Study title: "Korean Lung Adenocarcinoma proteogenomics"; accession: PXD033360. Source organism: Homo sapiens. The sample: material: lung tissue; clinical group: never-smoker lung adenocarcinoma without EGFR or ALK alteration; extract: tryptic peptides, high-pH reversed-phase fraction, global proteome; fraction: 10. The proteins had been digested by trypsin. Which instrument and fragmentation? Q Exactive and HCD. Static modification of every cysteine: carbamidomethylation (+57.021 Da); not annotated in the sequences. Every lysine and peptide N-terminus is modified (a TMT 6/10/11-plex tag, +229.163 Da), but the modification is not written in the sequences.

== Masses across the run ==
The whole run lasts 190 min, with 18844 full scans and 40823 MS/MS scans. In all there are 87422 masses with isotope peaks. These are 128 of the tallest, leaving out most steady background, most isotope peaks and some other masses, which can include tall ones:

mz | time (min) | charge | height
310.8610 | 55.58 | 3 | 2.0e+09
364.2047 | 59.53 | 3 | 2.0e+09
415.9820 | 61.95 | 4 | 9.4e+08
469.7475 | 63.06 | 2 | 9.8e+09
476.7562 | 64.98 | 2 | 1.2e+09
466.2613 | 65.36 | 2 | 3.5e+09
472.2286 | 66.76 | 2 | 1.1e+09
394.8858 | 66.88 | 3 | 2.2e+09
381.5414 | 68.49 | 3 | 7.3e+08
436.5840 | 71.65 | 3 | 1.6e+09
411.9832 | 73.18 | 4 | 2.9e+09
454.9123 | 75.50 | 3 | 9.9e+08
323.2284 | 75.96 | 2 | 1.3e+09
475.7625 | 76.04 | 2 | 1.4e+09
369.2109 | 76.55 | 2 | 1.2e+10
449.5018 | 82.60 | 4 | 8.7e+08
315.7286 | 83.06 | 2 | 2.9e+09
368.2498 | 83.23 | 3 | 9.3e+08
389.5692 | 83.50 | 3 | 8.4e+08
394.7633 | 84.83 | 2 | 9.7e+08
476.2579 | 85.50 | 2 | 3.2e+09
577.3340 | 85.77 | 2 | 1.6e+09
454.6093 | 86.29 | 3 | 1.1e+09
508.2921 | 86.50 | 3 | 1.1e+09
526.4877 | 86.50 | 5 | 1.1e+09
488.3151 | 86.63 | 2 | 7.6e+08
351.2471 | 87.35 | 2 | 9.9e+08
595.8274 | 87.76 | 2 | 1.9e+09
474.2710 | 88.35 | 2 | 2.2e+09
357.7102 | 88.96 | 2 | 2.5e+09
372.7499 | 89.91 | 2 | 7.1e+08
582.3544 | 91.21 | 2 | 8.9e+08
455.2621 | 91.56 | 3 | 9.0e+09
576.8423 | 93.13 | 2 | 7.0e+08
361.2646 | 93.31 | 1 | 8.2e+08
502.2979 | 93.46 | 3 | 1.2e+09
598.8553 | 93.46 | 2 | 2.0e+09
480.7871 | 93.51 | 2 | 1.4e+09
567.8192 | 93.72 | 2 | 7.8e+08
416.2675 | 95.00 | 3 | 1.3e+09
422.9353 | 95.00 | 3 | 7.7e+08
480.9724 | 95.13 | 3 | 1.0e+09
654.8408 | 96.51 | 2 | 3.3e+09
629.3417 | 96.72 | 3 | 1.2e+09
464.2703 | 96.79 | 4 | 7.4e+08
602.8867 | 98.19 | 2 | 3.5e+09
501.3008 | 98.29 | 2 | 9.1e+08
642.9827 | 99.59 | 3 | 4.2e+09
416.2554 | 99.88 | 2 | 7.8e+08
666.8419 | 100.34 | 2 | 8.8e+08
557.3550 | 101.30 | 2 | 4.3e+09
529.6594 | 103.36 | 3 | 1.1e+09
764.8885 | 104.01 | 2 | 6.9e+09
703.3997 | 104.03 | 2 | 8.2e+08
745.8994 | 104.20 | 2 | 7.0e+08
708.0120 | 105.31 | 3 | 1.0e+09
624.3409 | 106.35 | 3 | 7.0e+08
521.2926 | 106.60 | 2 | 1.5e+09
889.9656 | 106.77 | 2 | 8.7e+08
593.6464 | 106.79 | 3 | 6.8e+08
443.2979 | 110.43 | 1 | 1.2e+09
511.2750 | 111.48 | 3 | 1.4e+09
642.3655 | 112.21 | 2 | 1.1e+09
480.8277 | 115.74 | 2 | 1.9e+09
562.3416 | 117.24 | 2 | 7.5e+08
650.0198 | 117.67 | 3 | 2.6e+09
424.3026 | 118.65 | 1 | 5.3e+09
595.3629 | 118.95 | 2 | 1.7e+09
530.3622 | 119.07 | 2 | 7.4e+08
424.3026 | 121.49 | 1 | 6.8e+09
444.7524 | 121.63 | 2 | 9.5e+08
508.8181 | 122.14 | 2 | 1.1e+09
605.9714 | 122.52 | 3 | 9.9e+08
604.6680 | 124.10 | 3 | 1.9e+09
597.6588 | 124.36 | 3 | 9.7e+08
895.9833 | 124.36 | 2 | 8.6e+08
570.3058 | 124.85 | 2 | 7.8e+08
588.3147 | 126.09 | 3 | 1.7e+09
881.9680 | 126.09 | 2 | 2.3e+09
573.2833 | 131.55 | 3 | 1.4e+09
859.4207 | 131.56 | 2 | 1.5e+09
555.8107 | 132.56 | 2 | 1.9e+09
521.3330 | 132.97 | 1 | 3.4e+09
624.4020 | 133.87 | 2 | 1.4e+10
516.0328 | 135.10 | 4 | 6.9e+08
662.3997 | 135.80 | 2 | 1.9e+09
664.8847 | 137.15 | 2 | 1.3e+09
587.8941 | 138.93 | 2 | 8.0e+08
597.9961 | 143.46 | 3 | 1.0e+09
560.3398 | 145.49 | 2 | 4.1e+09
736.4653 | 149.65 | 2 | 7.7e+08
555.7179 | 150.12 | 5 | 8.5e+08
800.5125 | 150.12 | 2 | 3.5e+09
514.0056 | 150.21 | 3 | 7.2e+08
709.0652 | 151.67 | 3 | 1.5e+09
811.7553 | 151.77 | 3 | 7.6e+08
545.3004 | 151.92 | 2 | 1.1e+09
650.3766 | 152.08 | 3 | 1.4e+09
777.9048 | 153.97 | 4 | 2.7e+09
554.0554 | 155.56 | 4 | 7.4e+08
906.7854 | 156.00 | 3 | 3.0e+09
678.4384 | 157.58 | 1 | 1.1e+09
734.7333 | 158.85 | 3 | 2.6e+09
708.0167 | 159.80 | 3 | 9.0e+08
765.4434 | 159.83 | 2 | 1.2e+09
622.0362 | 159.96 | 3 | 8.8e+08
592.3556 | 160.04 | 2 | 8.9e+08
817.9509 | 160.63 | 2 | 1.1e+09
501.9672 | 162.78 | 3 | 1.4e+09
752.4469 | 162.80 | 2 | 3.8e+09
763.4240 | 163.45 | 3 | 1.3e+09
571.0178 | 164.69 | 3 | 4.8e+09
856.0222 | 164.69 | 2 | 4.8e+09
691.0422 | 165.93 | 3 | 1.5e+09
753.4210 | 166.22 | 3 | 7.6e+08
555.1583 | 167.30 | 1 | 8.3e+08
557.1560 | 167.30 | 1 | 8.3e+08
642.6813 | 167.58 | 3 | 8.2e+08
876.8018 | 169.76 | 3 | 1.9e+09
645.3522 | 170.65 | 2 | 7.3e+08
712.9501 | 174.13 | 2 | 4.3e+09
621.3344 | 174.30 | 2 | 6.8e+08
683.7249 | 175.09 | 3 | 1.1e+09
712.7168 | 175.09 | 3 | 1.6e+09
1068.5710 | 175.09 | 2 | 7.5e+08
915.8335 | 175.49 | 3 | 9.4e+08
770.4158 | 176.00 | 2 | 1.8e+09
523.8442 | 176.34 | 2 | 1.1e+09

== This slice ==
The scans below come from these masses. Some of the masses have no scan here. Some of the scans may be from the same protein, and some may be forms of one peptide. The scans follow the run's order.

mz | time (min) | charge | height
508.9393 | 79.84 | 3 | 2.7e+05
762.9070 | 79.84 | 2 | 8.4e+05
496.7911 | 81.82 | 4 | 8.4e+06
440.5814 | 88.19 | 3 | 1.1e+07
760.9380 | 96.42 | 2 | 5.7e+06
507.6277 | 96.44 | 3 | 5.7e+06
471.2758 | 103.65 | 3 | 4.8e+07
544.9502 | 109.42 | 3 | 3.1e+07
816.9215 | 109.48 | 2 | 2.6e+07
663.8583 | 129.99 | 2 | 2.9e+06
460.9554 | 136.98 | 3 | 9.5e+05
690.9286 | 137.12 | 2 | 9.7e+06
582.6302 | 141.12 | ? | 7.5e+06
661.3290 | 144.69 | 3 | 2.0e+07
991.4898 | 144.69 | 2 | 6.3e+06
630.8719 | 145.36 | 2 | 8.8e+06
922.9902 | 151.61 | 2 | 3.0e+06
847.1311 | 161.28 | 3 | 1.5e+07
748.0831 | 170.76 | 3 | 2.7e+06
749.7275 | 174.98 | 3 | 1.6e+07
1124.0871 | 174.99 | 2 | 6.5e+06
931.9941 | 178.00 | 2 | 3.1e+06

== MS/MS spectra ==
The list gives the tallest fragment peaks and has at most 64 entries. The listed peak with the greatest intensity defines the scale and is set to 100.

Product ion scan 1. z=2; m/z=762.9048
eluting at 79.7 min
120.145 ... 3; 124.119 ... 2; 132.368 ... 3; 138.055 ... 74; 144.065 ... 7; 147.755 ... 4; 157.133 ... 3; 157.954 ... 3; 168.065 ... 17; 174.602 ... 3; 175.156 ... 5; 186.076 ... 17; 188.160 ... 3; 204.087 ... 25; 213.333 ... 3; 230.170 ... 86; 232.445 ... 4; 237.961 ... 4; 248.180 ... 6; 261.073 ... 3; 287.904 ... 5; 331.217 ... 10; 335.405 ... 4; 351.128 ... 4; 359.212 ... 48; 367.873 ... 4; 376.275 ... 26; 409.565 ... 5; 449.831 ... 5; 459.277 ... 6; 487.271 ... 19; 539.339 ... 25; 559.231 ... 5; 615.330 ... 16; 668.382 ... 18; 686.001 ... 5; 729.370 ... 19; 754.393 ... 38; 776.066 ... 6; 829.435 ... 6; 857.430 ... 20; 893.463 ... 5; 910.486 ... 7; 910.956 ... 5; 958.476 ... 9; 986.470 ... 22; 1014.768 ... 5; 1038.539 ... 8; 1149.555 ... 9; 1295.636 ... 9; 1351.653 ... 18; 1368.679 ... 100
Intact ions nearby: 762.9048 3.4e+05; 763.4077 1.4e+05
Peak annotations: tag ion (230.17) | a(1) (331.22) | b(1) (359.21) | y(1) (376.28) | a(2) (459.28) | b(2) (487.27) | y(2) (539.34) | b(3) (615.33) | y(3) (668.38) | b(4) (729.37) | p-NH3++ (754.39) | a(5) (829.44) | b(5) (857.43) | y(5)-NH3 (893.46) | y(5) (910.49) | a(6) (958.48) | b(6) (986.47) | y(6) (1038.54)
Proposed peptides:
  EQQNQEYK	99%
Protein: Keratin, type I cytoskeletal 17 (KRT17, Q04695) (or a close relative), a common contaminant

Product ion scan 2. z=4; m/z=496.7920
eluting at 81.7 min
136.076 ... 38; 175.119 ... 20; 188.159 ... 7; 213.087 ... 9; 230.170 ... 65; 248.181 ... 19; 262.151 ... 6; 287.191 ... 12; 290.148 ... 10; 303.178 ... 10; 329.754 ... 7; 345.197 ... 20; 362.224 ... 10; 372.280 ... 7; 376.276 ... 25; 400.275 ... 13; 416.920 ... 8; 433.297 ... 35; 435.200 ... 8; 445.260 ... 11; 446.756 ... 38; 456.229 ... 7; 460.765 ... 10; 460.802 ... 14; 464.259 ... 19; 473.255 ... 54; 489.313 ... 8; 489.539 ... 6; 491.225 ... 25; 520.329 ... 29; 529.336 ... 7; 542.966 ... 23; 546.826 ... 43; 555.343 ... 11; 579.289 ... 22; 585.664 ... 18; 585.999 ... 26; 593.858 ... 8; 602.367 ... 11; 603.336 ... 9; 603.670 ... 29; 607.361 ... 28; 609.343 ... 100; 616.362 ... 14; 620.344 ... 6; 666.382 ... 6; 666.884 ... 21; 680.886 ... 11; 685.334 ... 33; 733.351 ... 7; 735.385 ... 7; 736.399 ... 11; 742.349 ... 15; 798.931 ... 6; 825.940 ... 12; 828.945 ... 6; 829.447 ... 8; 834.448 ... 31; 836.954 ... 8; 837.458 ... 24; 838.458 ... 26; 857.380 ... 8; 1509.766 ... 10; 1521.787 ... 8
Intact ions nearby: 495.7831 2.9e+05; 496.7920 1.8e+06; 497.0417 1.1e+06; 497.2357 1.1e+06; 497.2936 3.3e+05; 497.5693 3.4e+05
Peak annotations: imm. Y (136.08) | tag ion (230.17) | b(1) (287.19) | a(2) (372.28) | y(1) (376.28) | b(2) (400.28) | b(7)+++ (416.92) | y(2) (433.30) | y(6)++ (446.76) | b(4)++ (460.80) | b(5)++ (489.31) | y(3) (520.33) | b(6)++ (546.83) | y(4) (607.36) | b(7)-NH3++ (616.36) | b(8)-NH3++ (680.89) | y(5) (736.40)
Proposed peptides:
  GIYKGDRESSGK	99%
Protein: Transmembrane emp24 domain-containing protein 2 (TMED2, Q15363)

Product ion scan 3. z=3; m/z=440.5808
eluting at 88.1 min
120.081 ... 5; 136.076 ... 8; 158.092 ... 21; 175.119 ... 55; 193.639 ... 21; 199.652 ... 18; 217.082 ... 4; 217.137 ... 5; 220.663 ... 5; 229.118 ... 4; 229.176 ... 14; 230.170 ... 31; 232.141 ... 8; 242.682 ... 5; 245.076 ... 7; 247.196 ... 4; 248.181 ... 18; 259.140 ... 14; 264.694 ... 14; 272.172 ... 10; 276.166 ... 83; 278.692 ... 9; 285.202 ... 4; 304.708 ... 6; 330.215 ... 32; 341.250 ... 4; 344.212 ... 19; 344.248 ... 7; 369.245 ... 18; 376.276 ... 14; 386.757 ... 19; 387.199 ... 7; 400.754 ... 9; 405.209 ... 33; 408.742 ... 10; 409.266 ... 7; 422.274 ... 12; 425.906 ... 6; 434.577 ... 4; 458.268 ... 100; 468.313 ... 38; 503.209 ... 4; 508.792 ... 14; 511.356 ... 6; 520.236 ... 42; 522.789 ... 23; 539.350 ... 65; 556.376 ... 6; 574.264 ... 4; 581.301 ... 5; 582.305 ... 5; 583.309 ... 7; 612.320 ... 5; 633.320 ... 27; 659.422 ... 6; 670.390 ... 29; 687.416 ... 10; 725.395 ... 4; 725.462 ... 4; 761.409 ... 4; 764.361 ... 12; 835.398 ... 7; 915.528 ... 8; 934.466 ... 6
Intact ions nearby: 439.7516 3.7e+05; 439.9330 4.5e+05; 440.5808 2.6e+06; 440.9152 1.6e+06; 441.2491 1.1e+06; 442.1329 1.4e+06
Peak annotations: y(1)-NH3 (158.09) | y(1) (175.12) | b(1)++ (193.64) | int. DE-CO (217.08) | int. ID (229.12) | tag ion (230.17) | int. DE (245.08) | y(2)-NH3 (259.14) | y(2) (276.17) | b(3)++ (278.69) | b(4)++ (344.21) | y(3)-H2O (387.20) | b(5)++ (400.75) | y(3) (405.21) | p-H2O+++ (434.58) | b(6)++ (458.27) | b(2)-NH3 (468.31) | y(4)-NH3 (503.21) | y(4) (520.24) | b(7)++ (522.79) | b(3)-NH3 (539.35) | b(3) (556.38) | y(5) (633.32) | a(4) (659.42) | b(4)-NH3 (670.39) | b(4) (687.42) | y(6) (764.36) | y(7) (835.40) | b(6) (915.53) | y(8) (934.47)
Proposed peptides:
  RVAMIDETR	99%
Protein: MICOS complex subunit MIC60 (IMMT, Q16891)

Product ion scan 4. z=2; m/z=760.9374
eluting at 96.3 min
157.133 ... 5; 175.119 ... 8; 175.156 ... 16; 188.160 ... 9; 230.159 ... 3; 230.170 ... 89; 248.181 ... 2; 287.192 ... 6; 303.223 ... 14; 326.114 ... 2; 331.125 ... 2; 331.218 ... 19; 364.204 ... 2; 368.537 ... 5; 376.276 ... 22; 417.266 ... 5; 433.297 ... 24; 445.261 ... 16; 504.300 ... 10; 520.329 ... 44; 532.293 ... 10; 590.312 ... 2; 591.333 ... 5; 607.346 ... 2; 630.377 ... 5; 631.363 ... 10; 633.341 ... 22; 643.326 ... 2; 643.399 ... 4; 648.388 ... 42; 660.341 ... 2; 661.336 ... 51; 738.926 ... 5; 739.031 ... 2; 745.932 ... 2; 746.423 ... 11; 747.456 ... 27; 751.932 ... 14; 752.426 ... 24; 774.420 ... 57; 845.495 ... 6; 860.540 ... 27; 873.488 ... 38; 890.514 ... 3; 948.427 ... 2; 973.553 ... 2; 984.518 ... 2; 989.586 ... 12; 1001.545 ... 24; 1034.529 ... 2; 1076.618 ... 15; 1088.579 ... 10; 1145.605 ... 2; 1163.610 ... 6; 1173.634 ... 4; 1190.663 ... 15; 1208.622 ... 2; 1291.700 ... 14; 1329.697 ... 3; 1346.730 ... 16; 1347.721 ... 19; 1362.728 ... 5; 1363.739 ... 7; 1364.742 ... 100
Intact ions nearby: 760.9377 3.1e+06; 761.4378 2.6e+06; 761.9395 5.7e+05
Peak annotations: tag ion (230.17) | a(1) (303.22) | int. NSE (331.13) | b(1) (331.22) | y(1) (376.28) | a(2) (417.27) | y(2) (433.30) | b(2) (445.26) | a(3) (504.30) | y(3) (520.33) | b(3) (532.29) | y(4)-H2O (630.38) | y(4)-NH3 (631.36) | a(4) (633.34) | b(4)-H2O (643.33) | y(4) (648.39) | b(4) (661.34) | a(5) (746.42) | y(5) (747.46) | p-H2O++ (751.93) | p-NH3++ (752.43) | b(5) (774.42) | a(6) (845.50) | y(6) (860.54) | b(6) (873.49) | a(7) (973.55) | b(7)-NH3 (984.52) | y(7) (989.59) | b(7) (1001.55) | y(8) (1076.62) | b(8) (1088.58) | b(9) (1145.61) | y(9)-NH3 (1173.63) | y(9) (1190.66)
Proposed peptides:
  TNSELVQSGK	99%
Protein: Keratin, type I cytoskeletal 17 (KRT17, Q04695) (or a close relative), a common contaminant

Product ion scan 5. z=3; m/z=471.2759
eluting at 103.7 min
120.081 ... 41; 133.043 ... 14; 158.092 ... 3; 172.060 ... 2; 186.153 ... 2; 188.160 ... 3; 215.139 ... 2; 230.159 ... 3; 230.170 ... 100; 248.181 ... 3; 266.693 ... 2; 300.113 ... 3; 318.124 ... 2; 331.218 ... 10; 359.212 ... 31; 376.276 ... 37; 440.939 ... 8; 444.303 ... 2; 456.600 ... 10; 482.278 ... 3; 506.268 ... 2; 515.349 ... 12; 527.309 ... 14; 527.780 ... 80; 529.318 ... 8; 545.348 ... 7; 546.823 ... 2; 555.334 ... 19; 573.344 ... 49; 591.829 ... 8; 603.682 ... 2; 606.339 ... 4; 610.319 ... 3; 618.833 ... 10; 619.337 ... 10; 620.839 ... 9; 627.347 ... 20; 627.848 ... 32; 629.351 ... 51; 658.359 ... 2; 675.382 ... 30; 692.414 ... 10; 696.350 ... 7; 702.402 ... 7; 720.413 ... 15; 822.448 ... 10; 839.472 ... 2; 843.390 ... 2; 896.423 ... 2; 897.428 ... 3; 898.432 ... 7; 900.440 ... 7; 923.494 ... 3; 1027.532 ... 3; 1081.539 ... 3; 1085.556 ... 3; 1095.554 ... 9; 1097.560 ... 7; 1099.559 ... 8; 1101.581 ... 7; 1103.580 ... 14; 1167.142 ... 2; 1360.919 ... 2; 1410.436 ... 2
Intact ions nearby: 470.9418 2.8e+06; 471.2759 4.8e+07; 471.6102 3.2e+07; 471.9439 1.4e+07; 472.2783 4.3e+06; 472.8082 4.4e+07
Peak annotations: imm. F (120.08) | imm. C(cam) (133.04) | tag ion (230.17) | y(2)++ (266.69) | a(1) (331.22) | b(1) (359.21) | y(1) (376.28) | a(2) (444.30) | y(2)-NH3 (515.35) | y(6)++ (527.31) | a(3) (545.35) | b(3)-H2O (555.33) | b(3) (573.34) | y(3)-NH3 (675.38) | y(3) (692.41) | b(4)-H2O (702.40) | b(4) (720.41) | y(4)-NH3 (822.45) | y(4) (839.47) | y(5)-NH3 (923.49)
Proposed peptides:
  ELTFCRK	98%
Protein: Cytosolic Fe-S cluster assembly factor NUBP2 (NUBP2, Q9Y5Y2)

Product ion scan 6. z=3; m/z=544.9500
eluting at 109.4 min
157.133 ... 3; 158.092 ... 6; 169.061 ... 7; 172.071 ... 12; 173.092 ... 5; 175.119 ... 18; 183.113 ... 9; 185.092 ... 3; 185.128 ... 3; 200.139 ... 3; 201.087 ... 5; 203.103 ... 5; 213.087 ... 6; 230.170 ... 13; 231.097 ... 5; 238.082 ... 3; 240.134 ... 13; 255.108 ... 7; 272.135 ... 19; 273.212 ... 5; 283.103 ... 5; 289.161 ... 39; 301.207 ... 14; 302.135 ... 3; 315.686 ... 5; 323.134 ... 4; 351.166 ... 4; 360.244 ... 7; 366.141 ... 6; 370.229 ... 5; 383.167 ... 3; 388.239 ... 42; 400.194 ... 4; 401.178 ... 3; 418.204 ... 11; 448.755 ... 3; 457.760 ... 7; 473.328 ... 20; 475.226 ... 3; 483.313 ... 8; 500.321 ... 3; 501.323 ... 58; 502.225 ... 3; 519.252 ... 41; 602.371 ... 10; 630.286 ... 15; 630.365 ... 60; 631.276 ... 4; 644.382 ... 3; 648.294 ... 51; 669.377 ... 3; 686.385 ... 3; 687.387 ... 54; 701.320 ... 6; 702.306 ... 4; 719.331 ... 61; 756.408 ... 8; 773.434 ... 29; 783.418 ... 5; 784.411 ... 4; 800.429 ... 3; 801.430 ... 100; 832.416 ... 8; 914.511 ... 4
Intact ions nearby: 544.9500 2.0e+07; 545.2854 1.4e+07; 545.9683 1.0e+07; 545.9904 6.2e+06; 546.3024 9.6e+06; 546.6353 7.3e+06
Peak annotations: int. LA-CO (157.13) | y(1)-NH3 (158.09) | int. GN (172.07) | int. AE-CO (173.09) | y(1) (175.12) | int. LA (185.13) | int. AE (201.09) | int. ET-CO (203.10) | int. ET-H2O (213.09) | tag ion (230.17) | int. ET (231.10) | y(2)-NH3 (272.14) | a(1) (273.21) | y(2) (289.16) | b(1) (301.21) | int. AET (302.14) | y(6)-H2O++ (351.17) | a(2) (360.24) | b(2)-H2O (370.23) | b(2) (388.24) | y(3)-H2O (400.19) | y(3)-NH3 (401.18) | y(3) (418.20) | a(3) (473.33) | b(3)-H2O (483.31) | b(3) (501.32) | y(4)-NH3 (502.23) | y(4) (519.25) | a(4) (602.37) | y(5)-H2O (630.29) | b(4) (630.37) | y(5) (648.29) | b(5)-H2O (669.38) | b(5) (687.39) | y(6)-H2O (701.32) | y(6)-NH3 (702.31) | y(6) (719.33) | a(6) (773.43) | b(6)-H2O (783.42) | b(6) (801.43) | y(7) (832.42) | b(7) (914.51)
Proposed peptides:
  ASLEGNLAETENR	99%
Protein: Keratin, type I cytoskeletal 17 (KRT17, Q04695) (or a close relative), a common contaminant

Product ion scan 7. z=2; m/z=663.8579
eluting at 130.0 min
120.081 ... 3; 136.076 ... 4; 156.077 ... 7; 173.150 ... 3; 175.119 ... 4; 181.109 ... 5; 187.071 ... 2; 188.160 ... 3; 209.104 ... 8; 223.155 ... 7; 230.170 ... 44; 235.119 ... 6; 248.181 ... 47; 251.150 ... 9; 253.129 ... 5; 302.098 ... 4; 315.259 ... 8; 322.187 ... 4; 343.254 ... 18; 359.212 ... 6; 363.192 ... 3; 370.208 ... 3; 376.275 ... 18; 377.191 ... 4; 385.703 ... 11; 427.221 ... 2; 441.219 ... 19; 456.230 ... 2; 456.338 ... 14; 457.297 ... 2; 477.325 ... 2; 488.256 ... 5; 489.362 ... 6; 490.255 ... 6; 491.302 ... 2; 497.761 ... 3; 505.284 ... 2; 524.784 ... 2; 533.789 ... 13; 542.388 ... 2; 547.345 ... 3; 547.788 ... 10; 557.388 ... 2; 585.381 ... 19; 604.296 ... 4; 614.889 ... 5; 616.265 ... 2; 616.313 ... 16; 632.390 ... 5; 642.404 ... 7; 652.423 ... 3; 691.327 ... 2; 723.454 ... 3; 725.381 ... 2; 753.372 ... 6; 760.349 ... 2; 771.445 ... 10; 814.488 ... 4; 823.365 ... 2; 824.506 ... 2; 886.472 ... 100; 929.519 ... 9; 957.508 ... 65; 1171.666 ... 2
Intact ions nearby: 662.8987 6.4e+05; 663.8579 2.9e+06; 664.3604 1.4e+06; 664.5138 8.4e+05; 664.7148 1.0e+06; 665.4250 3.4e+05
Peak annotations: int. AH-CO (181.11) | int. EG (187.07) | int. AH (209.10) | int. HL-CO (223.16) | tag ion (230.17) | int. HL (251.15) | int. GED (302.10) | a(1) (315.26) | int. AHL (322.19) | b(1) (343.25) | y(3) (370.21) | b(2) (456.34) | b(8)++ (547.79) | a(3) (557.39) | b(3) (585.38) | b(4) (642.40) | b(5) (771.45) | b(6) (886.47) | a(7) (929.52) | b(7) (957.51)
Proposed peptides:
  LLEGEDAHLT	99%
Protein: Keratin, type I cytoskeletal 17 (KRT17, Q04695) (or a close relative), a common contaminant

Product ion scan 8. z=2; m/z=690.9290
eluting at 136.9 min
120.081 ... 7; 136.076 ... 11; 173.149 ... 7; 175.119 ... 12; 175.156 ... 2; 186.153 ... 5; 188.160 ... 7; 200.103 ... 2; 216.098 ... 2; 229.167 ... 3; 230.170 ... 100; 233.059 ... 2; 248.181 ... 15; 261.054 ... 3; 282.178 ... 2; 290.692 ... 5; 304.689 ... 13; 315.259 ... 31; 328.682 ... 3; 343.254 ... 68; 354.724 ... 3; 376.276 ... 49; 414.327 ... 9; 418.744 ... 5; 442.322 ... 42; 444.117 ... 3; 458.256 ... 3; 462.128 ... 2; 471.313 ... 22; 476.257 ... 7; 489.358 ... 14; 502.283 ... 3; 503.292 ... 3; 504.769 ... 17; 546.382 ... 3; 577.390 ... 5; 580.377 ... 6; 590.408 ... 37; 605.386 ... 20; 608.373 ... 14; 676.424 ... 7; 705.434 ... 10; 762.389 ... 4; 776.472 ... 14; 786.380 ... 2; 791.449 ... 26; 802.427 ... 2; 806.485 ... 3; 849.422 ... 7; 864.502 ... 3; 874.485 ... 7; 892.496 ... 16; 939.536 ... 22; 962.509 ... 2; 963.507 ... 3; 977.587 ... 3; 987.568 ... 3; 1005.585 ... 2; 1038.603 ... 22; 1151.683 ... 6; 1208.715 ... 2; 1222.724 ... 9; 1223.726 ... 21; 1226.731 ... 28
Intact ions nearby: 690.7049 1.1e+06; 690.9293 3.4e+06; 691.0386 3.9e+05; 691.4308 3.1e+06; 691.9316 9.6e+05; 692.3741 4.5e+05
Peak annotations: imm. Y (136.08) | tag ion (230.17) | a(1) (315.26) | b(1) (343.25) | y(1) (376.28) | a(2) (414.33) | b(2) (442.32) | y(2) (489.36) | a(3) (577.39) | y(3) (590.41) | b(3) (605.39) | b(4) (676.42) | y(4) (705.43) | y(5) (776.47) | b(5) (791.45) | a(6) (864.50) | b(6)-H2O (874.49) | b(6) (892.50) | y(6) (939.54) | a(7) (977.59) | b(7)-H2O (987.57) | b(7) (1005.59) | y(7) (1038.60)
Proposed peptides:
  LVYADTIK	99%
Protein: Acyl-coenzyme A thioesterase 11 (ACOT11, Q8WXI4)

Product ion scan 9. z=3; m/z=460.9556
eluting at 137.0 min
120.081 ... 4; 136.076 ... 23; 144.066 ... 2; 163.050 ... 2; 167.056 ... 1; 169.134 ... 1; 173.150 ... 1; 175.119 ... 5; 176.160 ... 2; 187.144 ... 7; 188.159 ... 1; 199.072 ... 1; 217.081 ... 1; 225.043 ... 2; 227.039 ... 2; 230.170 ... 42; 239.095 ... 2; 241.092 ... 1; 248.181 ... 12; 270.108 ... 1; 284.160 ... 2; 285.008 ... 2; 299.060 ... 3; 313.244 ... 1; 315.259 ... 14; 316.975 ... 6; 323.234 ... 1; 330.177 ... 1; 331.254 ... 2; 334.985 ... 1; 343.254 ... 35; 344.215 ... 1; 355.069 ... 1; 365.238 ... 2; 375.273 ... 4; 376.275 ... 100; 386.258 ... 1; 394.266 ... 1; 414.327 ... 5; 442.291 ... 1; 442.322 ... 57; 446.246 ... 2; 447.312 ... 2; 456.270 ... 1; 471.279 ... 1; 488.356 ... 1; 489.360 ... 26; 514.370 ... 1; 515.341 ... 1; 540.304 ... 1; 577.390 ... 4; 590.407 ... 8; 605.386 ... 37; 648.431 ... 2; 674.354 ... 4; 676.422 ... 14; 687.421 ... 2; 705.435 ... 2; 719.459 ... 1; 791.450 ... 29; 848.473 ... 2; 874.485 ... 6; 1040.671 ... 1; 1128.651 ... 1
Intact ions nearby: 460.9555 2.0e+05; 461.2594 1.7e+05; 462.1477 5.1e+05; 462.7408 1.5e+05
The same neutral mass as scan 8, at another charge and at about the same time. Shared peaks include that scan's b(2), b(3), b(4), b(5), y(1), y(2), y(3) and y(4).
Peak annotations: imm. Y (136.08) | int. DT-H2O (199.07) | int. DT (217.08) | tag ion (230.17) | a(1) (315.26) | b(1) (343.25) | y(4)-H2O++ (344.22) | y(1) (376.28) | a(2) (414.33) | b(2) (442.32) | y(2) (489.36) | a(3) (577.39) | y(3) (590.41) | b(3) (605.39) | a(4) (648.43) | b(4) (676.42) | y(4)-H2O (687.42) | y(4) (705.44) | b(5) (791.45) | b(6)-H2O (874.49)
Proposed peptides:
  LVYADTIK	99%
Protein: Acyl-coenzyme A thioesterase 11 (ACOT11, Q8WXI4)

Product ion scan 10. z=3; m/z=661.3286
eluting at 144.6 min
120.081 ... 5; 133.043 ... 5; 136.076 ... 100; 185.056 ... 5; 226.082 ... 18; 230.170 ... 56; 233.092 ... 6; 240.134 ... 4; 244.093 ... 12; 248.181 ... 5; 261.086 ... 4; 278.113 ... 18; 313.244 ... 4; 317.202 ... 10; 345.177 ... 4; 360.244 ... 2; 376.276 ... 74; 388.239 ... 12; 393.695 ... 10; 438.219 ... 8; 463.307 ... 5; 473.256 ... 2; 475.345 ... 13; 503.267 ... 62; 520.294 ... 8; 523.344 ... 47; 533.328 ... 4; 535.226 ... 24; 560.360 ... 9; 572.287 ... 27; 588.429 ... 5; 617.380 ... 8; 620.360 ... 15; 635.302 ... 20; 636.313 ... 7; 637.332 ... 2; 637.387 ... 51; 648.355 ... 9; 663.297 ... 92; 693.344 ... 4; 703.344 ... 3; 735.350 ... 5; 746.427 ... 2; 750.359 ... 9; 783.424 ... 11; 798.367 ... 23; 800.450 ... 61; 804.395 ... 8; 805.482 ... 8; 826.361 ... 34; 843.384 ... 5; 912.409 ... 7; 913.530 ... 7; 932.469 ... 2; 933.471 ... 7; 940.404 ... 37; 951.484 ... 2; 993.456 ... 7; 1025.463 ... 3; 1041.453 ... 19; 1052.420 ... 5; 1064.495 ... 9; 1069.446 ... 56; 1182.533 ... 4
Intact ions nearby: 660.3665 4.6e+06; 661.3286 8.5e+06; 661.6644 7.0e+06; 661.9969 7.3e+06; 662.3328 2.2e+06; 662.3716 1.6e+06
Peak annotations: imm. F (120.08) | imm. C(cam) (133.04) | imm. Y (136.08) | int. NE-H2O (226.08) | tag ion (230.17) | int. NE (244.09) | int. YN (278.11) | b(1) (317.20) | a(2) (360.24) | y(1) (376.28) | b(2) (388.24) | b(3) (503.27) | y(2) (523.34) | y(3)-NH3 (620.36) | a(4) (635.30) | y(3) (637.39) | b(4) (663.30) | y(4)-NH3 (783.42) | a(5) (798.37) | y(4) (800.45) | b(5) (826.36) | a(6) (912.41) | y(5) (913.53) | b(6) (940.40) | a(7) (1041.45) | b(7)-NH3 (1052.42) | b(7) (1069.45) | b(8) (1182.53)
Proposed peptides:
  SADCYNEIYNFK	99%
Protein: Transmembrane protein 87A (TMEM87A, Q8NBN3)
Probably co-isolated: DAGYGGISLAVEGPSK (3+), giving y(2) (463.31) | b(3) (473.26) | y(3) (560.36) | y(4) (617.38) | b(5) (693.34) | y(5) (746.43) | b(6) (750.36)

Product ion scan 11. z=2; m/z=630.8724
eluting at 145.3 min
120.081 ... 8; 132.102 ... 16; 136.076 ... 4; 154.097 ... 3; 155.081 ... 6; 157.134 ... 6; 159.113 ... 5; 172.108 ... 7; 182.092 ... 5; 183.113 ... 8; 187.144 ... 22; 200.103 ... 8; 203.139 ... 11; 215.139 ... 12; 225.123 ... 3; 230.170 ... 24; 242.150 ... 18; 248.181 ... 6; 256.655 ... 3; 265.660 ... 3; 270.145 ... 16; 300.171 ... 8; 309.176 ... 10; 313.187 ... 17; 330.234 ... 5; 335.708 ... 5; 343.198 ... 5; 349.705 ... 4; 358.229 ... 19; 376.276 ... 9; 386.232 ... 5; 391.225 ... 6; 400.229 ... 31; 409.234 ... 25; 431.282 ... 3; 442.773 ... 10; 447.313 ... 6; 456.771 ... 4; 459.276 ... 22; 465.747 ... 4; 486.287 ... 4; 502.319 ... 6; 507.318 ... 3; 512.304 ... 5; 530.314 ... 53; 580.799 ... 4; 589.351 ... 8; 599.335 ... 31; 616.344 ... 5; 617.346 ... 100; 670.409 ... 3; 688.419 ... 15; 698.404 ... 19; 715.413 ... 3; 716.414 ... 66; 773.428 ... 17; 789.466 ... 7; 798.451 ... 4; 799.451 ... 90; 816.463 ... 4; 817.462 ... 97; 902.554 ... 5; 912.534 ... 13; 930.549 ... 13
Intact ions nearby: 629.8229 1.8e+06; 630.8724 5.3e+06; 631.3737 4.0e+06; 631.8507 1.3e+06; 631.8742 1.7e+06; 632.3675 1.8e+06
Peak annotations: y(1) (132.10) | int. QA-CO (172.11) | int. TL-CO (187.14) | int. QA (200.10) | y(2) (203.14) | int. TL (215.14) | tag ion (230.17) | int. LQ (242.15) | y(3)-H2O (313.19) | a(1) (330.23) | int. TLQ (343.20) | b(1) (358.23) | a(2) (431.28) | b(2) (459.28) | a(3) (502.32) | b(3)-H2O (512.30) | b(3) (530.31) | a(4) (589.35) | b(4)-H2O (599.34) | b(4) (617.35) | a(5) (688.42) | b(5)-H2O (698.40) | b(5) (716.41) | a(6) (789.47) | b(6)-H2O (799.45) | b(6) (817.46) | a(7) (902.55) | b(7)-H2O (912.53) | b(7) (930.55)
Proposed peptides:
  QTASVTLQAI	99%
Protein: MICOS complex subunit MIC60 (IMMT, Q16891)

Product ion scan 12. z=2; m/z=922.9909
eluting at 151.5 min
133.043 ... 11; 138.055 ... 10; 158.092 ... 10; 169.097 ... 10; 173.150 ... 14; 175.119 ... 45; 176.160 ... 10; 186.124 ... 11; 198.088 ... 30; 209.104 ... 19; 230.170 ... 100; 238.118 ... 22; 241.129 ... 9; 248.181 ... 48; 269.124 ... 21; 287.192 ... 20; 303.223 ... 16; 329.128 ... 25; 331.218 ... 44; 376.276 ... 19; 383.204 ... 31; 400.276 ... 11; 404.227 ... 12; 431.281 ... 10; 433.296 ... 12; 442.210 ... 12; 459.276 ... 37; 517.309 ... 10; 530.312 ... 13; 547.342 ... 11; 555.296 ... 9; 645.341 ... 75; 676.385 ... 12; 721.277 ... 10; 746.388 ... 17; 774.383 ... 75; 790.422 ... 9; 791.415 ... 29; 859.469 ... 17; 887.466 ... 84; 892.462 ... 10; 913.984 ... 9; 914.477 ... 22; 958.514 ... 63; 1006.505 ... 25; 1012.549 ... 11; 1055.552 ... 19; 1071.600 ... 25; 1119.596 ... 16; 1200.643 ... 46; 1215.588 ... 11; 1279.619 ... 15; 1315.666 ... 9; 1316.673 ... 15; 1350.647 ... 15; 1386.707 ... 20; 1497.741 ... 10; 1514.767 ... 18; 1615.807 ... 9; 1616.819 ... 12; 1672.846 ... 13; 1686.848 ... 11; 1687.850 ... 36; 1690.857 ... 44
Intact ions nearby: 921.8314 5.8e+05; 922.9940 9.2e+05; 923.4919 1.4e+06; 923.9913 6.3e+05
Peak annotations: imm. C(cam) (133.04) | y(1)-NH3 (158.09) | int. PA (169.10) | y(1) (175.12) | tag ion (230.17) | a(1) (303.22) | int. PAC (329.13) | b(1) (331.22) | y(4) (404.23) | a(2) (431.28) | int. LPAC (442.21) | b(2) (459.28) | y(5) (517.31) | b(3) (530.31) | int. PACLL (555.30) | b(4) (645.34) | a(5) (746.39) | b(5) (774.38) | y(7) (790.42) | a(6) (859.47) | b(6) (887.47) | p-H2O++ (913.98) | p-NH3++ (914.48) | y(9) (958.51) | b(8) (1055.55) | y(10) (1071.60) | y(11) (1200.64) | b(9) (1215.59) | y(12) (1315.67) | y(13) (1386.71) | y(14)-NH3 (1497.74) | y(14) (1514.77)
Proposed peptides:
  TQADELPACLLSAAR	99%
Protein: Serine/threonine-protein kinase A-Raf (ARAF, P10398)

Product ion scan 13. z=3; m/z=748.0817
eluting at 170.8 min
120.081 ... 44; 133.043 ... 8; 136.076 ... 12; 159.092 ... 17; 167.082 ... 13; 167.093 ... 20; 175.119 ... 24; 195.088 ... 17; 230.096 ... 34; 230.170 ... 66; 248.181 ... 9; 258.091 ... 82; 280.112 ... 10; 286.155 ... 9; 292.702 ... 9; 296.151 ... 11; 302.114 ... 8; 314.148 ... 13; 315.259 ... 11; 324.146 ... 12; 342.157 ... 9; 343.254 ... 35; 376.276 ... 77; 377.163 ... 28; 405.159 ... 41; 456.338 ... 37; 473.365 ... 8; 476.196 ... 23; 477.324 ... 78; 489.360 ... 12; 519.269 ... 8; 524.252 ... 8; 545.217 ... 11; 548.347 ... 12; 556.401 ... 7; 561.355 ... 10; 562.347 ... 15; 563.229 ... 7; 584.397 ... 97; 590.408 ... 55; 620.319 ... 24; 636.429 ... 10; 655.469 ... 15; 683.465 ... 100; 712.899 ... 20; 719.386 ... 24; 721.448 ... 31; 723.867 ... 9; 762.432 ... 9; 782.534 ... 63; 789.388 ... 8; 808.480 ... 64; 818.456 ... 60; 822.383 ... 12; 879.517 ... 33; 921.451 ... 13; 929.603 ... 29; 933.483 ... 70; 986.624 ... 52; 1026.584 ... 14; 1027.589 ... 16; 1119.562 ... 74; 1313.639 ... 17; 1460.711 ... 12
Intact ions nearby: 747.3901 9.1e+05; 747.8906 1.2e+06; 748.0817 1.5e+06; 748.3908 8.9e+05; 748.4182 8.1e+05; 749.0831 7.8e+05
Peak annotations: imm. F (120.08) | imm. C(cam) (133.04) | imm. W (159.09) | int. GH-CO (167.09) | y(1) (175.12) | int. GH (195.09) | tag ion (230.17) | int. HW-CO (296.15) | int. WD (302.11) | a(1) (315.26) | int. HW (324.15) | int. FGH (342.16) | b(1) (343.25) | b(2) (456.34) | y(4) (519.27) | a(3) (556.40) | b(8)++ (562.35) | b(3) (584.40) | y(5) (620.32) | a(4) (655.47) | b(4) (683.47) | b(10)++ (712.90) | y(6) (719.39) | b(11)++ (762.43) | b(5) (782.53) | y(7) (818.46) | b(6) (929.60) | y(8) (933.48) | b(7) (986.62) | y(9) (1119.56) | y(11) (1313.64) | y(12) (1460.71)
Proposed peptides:
  LIQVVFGHWDVVTCLAR	99%
Protein: Lipopolysaccharide-responsive and beige-like anchor protein (LRBA, P50851)

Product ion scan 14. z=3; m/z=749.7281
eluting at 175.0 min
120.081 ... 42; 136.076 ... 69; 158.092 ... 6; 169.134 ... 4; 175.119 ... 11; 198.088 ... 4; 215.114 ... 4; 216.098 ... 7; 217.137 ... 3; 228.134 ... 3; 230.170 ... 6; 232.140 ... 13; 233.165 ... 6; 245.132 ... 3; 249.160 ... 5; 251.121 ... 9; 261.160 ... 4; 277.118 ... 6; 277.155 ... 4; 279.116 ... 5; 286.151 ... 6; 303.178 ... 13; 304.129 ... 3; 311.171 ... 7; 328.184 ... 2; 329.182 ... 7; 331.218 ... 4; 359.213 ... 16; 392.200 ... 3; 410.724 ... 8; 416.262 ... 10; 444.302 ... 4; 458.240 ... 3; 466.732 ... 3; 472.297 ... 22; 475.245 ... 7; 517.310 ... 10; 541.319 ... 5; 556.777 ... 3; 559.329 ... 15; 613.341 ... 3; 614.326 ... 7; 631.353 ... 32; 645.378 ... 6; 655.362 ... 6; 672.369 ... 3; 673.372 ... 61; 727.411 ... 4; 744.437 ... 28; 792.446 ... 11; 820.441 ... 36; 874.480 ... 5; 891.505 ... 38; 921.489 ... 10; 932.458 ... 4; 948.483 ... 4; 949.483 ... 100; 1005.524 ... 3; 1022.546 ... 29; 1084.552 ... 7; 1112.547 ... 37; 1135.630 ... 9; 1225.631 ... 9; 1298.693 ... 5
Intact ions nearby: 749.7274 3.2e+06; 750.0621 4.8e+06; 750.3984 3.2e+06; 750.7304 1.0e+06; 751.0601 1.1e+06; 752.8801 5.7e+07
Peak annotations: imm. F (120.08) | imm. Y (136.08) | y(1)-NH3 (158.09) | y(1) (175.12) | int. NT-H2O (198.09) | y(2)-NH3 (215.11) | int. NT (216.10) | int. LM-CO (217.14) | int. LN (228.13) | tag ion (230.17) | y(2) (232.14) | int. FL-CO (233.17) | int. LM (245.13) | int. YL-CO (249.16) | int. MF-CO (251.12) | int. FL (261.16) | int. FE (277.12) | int. YL (277.16) | int. MF (279.12) | y(3)-NH3 (286.15) | y(3) (303.18) | int. LNT-H2O (311.17) | int. LNT (329.18) | a(1) (331.22) | b(1) (359.21) | int. LMF (392.20) | y(4) (416.26) | a(2) (444.30) | b(2) (472.30) | y(5) (517.31) | b(3)-H2O (541.32) | b(3) (559.33) | y(6)-H2O (613.34) | y(6)-NH3 (614.33) | y(6) (631.35) | a(4) (645.38) | b(4)-H2O (655.36) | b(4) (673.37) | y(7)-NH3 (727.41) | y(7) (744.44) | a(5) (792.45) | b(5) (820.44) | y(8)-NH3 (874.48) | y(8) (891.51) | a(6) (921.49) | b(6)-NH3 (932.46) | b(6) (949.48) | y(9)-NH3 (1005.52) | y(9) (1022.55) | a(7) (1084.55) | b(7) (1112.55) | y(10) (1135.63) | b(8) (1225.63) | y(11) (1298.69)
Proposed peptides:
  EISNFEYLMFLNTIAGR	99%
Protein: Lipopolysaccharide-responsive and beige-like anchor protein (LRBA, P50851) (or a close relative)

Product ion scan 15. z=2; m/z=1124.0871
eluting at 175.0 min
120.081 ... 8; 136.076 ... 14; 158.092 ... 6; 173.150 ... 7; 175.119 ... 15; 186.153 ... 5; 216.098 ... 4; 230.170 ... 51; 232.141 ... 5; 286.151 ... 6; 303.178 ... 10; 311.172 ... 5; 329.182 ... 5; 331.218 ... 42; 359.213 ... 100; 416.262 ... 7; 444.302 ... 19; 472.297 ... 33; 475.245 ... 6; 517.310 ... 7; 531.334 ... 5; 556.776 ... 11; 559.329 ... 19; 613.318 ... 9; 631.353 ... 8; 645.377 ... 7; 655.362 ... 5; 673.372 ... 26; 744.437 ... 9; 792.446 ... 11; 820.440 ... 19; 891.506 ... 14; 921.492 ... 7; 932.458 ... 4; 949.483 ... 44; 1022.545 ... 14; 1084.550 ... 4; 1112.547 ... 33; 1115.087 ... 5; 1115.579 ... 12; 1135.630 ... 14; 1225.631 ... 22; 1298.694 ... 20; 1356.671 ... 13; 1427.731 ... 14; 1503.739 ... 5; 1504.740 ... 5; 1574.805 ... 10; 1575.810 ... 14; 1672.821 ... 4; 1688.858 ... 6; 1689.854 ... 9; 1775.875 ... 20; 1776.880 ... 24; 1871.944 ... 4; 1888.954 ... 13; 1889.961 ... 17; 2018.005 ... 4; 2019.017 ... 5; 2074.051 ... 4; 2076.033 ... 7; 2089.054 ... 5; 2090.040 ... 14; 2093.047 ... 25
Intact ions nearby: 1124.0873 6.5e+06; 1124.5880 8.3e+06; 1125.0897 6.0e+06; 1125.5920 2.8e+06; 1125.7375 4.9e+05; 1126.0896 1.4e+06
Same neutral mass as scan 14, at another charge and at about the same time. Recurring here: scan 14's y(4), y(5), y(6), y(7), y(8), y(9), y(10) and y(11).
Peak annotations: imm. F (120.08) | imm. Y (136.08) | y(1)-NH3 (158.09) | y(1) (175.12) | int. NT (216.10) | tag ion (230.17) | y(2) (232.14) | y(3)-NH3 (286.15) | y(3) (303.18) | int. LNT-H2O (311.17) | int. LNT (329.18) | a(1) (331.22) | b(1) (359.21) | y(4) (416.26) | a(2) (444.30) | b(2) (472.30) | y(5) (517.31) | a(3) (531.33) | b(3) (559.33) | y(6) (631.35) | a(4) (645.38) | b(4)-H2O (655.36) | b(4) (673.37) | y(7) (744.44) | a(5) (792.45) | b(5) (820.44) | y(8) (891.51) | a(6) (921.49) | b(6)-NH3 (932.46) | b(6) (949.48) | y(9) (1022.55) | a(7) (1084.55) | b(7) (1112.55) | p-H2O++ (1115.09) | p-NH3++ (1115.58) | y(10) (1135.63) | b(8) (1225.63) | y(11) (1298.69) | b(9) (1356.67) | y(12) (1427.73) | b(10) (1503.74) | b(10) 13C (1504.74) | y(13) (1574.81) | y(13) 13C (1575.81) | y(14) (1688.86) | y(14) 13C (1689.85) | y(15) (1775.88) | y(15) 13C (1776.88) | y(16)-NH3 (1871.94) | y(16) (1888.95) | y(16) 13C (1889.96)
Proposed peptides:
  EISNFEYLMFLNTIAGR	99%
Protein: Lipopolysaccharide-responsive and beige-like anchor protein (LRBA, P50851) (or a close relative)

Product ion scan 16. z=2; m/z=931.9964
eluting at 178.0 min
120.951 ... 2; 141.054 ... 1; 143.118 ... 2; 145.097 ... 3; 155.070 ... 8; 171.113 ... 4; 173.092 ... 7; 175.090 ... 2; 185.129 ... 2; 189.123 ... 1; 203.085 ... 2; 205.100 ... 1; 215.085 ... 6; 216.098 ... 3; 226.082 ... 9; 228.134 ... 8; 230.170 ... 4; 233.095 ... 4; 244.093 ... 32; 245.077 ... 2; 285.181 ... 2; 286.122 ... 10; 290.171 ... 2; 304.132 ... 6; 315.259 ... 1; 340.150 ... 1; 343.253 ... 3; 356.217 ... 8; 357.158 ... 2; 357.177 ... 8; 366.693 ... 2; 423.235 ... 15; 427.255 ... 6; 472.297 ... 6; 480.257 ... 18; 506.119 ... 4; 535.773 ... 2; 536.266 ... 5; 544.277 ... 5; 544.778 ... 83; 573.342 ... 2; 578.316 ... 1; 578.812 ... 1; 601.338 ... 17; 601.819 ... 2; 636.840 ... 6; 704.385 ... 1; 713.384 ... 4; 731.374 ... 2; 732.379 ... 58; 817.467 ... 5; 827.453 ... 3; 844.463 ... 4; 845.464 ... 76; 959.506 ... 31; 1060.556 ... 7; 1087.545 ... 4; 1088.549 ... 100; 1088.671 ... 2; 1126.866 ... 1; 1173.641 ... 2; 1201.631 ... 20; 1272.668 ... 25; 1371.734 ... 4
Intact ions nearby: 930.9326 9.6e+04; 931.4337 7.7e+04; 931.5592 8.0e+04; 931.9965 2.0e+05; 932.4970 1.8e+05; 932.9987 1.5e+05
Peak annotations: int. TA-CO (145.10) | y(2)-H2O (171.11) | int. TA (173.09) | int. AM-CO (175.09) | int. LA (185.13) | y(2) (189.12) | int. AM (203.09) | int. MT-CO (205.10) | int. MT-H2O (215.09) | int. NE-CO (216.10) | int. NE-H2O (226.08) | int. IN (228.13) | tag ion (230.17) | int. MT (233.10) | int. NE (244.09) | int. AMT-H2O (286.12) | y(3) (290.17) | int. AMT (304.13) | a(1) (315.26) | b(1) (343.25) | int. INE (357.18) | b(2) (472.30) | a(3) (573.34) | b(3) (601.34) | a(4) (704.39) | b(4) (732.38) | a(5) (817.47) | b(5)-H2O (827.45) | b(5) (845.46) | b(6) (959.51) | a(7) (1060.56) | b(7) (1088.55) | a(8) (1173.64) | b(8) (1201.63) | b(9) (1272.67) | b(10) (1371.73)
Proposed peptides:
  LEEMINELAVAMTAV	99%
Protein: Transmembrane emp24 domain-containing protein 2 (TMED2, Q15363)

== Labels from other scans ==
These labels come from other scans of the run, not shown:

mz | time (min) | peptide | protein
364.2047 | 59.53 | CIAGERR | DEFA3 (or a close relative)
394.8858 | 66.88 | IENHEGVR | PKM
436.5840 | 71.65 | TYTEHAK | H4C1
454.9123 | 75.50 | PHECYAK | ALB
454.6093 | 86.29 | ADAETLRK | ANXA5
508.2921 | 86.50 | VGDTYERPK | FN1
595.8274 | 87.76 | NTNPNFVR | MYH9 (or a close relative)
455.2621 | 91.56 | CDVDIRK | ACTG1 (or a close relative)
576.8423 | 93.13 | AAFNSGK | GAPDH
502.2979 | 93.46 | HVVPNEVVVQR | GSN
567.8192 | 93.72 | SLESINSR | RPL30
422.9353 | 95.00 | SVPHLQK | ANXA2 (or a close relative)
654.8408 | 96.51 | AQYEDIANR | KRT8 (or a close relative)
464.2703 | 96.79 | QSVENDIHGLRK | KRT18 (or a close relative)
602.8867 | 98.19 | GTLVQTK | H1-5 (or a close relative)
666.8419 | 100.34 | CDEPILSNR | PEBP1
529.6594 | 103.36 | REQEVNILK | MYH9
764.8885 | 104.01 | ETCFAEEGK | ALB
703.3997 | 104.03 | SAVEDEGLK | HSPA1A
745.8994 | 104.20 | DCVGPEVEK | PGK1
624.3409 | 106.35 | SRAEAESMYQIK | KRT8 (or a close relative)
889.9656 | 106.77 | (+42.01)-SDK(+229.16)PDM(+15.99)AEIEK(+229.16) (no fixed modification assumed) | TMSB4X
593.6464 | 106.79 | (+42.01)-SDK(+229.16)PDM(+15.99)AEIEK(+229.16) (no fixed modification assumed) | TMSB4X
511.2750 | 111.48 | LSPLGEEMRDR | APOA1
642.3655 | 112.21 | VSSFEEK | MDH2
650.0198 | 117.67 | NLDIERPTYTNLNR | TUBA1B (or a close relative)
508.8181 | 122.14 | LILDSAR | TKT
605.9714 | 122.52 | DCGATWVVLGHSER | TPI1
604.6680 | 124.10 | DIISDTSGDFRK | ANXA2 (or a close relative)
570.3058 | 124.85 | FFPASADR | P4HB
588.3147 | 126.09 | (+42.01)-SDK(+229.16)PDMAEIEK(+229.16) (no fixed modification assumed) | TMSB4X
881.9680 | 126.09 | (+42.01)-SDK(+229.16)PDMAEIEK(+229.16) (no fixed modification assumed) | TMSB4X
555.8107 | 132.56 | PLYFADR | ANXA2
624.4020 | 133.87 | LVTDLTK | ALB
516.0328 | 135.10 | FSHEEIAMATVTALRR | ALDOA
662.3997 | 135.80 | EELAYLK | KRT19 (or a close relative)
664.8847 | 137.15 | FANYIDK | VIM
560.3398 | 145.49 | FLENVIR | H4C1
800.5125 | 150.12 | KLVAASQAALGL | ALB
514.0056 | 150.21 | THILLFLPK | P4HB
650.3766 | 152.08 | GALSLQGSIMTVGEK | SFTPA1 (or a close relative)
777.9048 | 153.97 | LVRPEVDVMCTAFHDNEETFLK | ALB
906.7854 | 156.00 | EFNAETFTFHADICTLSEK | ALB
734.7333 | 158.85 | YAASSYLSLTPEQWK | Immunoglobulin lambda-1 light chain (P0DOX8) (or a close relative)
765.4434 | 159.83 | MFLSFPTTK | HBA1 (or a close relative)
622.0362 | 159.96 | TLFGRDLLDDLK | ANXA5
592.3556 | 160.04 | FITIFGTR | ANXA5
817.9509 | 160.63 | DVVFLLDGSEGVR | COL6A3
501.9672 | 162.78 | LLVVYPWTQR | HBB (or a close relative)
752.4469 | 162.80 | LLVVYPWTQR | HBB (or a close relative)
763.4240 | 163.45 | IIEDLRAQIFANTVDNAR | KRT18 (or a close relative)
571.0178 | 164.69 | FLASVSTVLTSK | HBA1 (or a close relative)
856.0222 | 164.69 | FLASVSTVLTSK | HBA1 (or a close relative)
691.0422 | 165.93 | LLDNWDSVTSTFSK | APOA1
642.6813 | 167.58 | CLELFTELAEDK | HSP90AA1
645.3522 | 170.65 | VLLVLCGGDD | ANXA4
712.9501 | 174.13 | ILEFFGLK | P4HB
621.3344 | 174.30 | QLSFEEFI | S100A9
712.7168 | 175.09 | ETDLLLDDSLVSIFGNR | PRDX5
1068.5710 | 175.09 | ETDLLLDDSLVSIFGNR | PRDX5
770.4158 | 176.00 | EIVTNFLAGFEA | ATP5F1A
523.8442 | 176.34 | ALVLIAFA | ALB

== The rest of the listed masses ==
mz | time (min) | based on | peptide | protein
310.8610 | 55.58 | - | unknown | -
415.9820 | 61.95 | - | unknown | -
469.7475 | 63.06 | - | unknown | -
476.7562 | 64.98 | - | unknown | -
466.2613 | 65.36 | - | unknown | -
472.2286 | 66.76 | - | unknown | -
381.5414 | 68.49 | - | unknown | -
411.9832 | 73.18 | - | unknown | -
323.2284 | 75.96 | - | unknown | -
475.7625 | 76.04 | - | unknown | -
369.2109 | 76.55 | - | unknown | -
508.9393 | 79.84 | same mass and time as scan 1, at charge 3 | EQQNQEYK | KRT17 (or a close relative), a contaminant
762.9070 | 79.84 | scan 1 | EQQNQEYK | KRT17 (or a close relative), a contaminant
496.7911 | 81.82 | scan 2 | GIYKGDRESSGK | TMED2
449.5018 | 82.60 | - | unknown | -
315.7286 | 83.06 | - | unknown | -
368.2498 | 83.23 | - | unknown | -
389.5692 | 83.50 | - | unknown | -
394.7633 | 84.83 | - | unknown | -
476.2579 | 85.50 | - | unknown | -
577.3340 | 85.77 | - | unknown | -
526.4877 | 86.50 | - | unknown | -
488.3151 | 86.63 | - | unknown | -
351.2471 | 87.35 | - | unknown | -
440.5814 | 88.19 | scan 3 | RVAMIDETR | IMMT
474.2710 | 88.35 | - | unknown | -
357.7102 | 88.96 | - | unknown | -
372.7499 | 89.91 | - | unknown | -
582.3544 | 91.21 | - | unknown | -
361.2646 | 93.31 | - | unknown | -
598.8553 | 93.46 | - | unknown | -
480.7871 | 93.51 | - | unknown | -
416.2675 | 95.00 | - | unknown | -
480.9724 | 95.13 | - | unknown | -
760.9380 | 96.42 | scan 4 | TNSELVQSGK | KRT17 (or a close relative), a contaminant
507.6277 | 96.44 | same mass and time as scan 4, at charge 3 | TNSELVQSGK | KRT17 (or a close relative), a contaminant
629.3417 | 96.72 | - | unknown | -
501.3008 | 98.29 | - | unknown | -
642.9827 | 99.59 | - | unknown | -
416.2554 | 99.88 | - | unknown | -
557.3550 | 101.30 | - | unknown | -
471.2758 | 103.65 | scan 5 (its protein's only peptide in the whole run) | ELTFCRK | NUBP2 (rests on one peptide)
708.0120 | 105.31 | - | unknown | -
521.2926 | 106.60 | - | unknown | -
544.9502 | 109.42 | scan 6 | ASLEGNLAETENR | KRT17 (or a close relative), a contaminant
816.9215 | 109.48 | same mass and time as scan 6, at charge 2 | ASLEGNLAETENR | KRT17 (or a close relative), a contaminant
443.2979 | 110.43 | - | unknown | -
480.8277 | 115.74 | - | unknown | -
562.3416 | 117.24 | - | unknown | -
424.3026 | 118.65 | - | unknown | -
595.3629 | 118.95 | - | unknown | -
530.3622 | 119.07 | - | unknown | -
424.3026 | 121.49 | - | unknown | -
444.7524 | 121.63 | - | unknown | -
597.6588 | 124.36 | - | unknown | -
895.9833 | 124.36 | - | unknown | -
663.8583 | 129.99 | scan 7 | LLEGEDAHLT | KRT17 (or a close relative), a contaminant
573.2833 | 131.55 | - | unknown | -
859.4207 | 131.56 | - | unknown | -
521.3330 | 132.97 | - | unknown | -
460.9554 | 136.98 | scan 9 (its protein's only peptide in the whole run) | LVYADTIK | ACOT11 (rests on one peptide)
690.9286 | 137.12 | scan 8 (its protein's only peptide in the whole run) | LVYADTIK | ACOT11 (rests on one peptide)
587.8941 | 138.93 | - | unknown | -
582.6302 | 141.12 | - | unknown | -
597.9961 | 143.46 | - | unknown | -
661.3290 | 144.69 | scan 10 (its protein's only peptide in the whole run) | SADCYNEIYNFK | TMEM87A (rests on one peptide)
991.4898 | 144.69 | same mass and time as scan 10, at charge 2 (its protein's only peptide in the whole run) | SADCYNEIYNFK | TMEM87A (rests on one peptide)
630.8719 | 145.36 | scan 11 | QTASVTLQAI | IMMT
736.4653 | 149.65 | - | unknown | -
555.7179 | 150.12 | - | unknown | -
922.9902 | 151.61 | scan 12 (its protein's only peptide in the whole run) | TQADELPACLLSAAR | ARAF (rests on one peptide)
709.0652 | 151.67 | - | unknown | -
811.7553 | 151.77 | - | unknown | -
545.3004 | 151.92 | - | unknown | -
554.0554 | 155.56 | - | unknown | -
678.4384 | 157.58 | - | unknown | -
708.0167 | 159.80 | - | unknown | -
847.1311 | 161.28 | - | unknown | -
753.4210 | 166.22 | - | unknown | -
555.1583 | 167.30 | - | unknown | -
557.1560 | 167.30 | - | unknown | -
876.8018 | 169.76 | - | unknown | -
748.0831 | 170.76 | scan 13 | LIQVVFGHWDVVTCLAR | LRBA
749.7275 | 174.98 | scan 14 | EISNFEYLMFLNTIAGR | LRBA (or a close relative)
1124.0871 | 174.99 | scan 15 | EISNFEYLMFLNTIAGR | LRBA (or a close relative)
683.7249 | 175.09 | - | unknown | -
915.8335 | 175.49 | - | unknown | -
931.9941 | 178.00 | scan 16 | LEEMINELAVAMTAV | TMED2

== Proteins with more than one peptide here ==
- Scans 1, 4, 6 and 7: 4 peptides of Keratin, type I cytoskeletal 17 (KRT17, Q04695), a common contaminant. These scans cover residues 288-297, 322-334, 361-368 and 387-396 of its 432 residues. 2 of the peptides could also come from a close relative.
- Scans 2 and 16: 2 peptides of Transmembrane emp24 domain-containing protein 2 (TMED2, Q15363). These scans cover residues 68-79 and 130-144 of its 201 residues.
- Scans 3 and 11: 2 peptides of MICOS complex subunit MIC60 (IMMT, Q16891). These scans cover residues 230-239 and 644-652 of its 758 residues.
- Scans 13, 14 and 15: 2 peptides of Lipopolysaccharide-responsive and beige-like anchor protein (LRBA, P50851). These scans cover residues 2219-2235 and 2630-2646 of its 2863 residues. 1 of the peptides could also come from a close relative.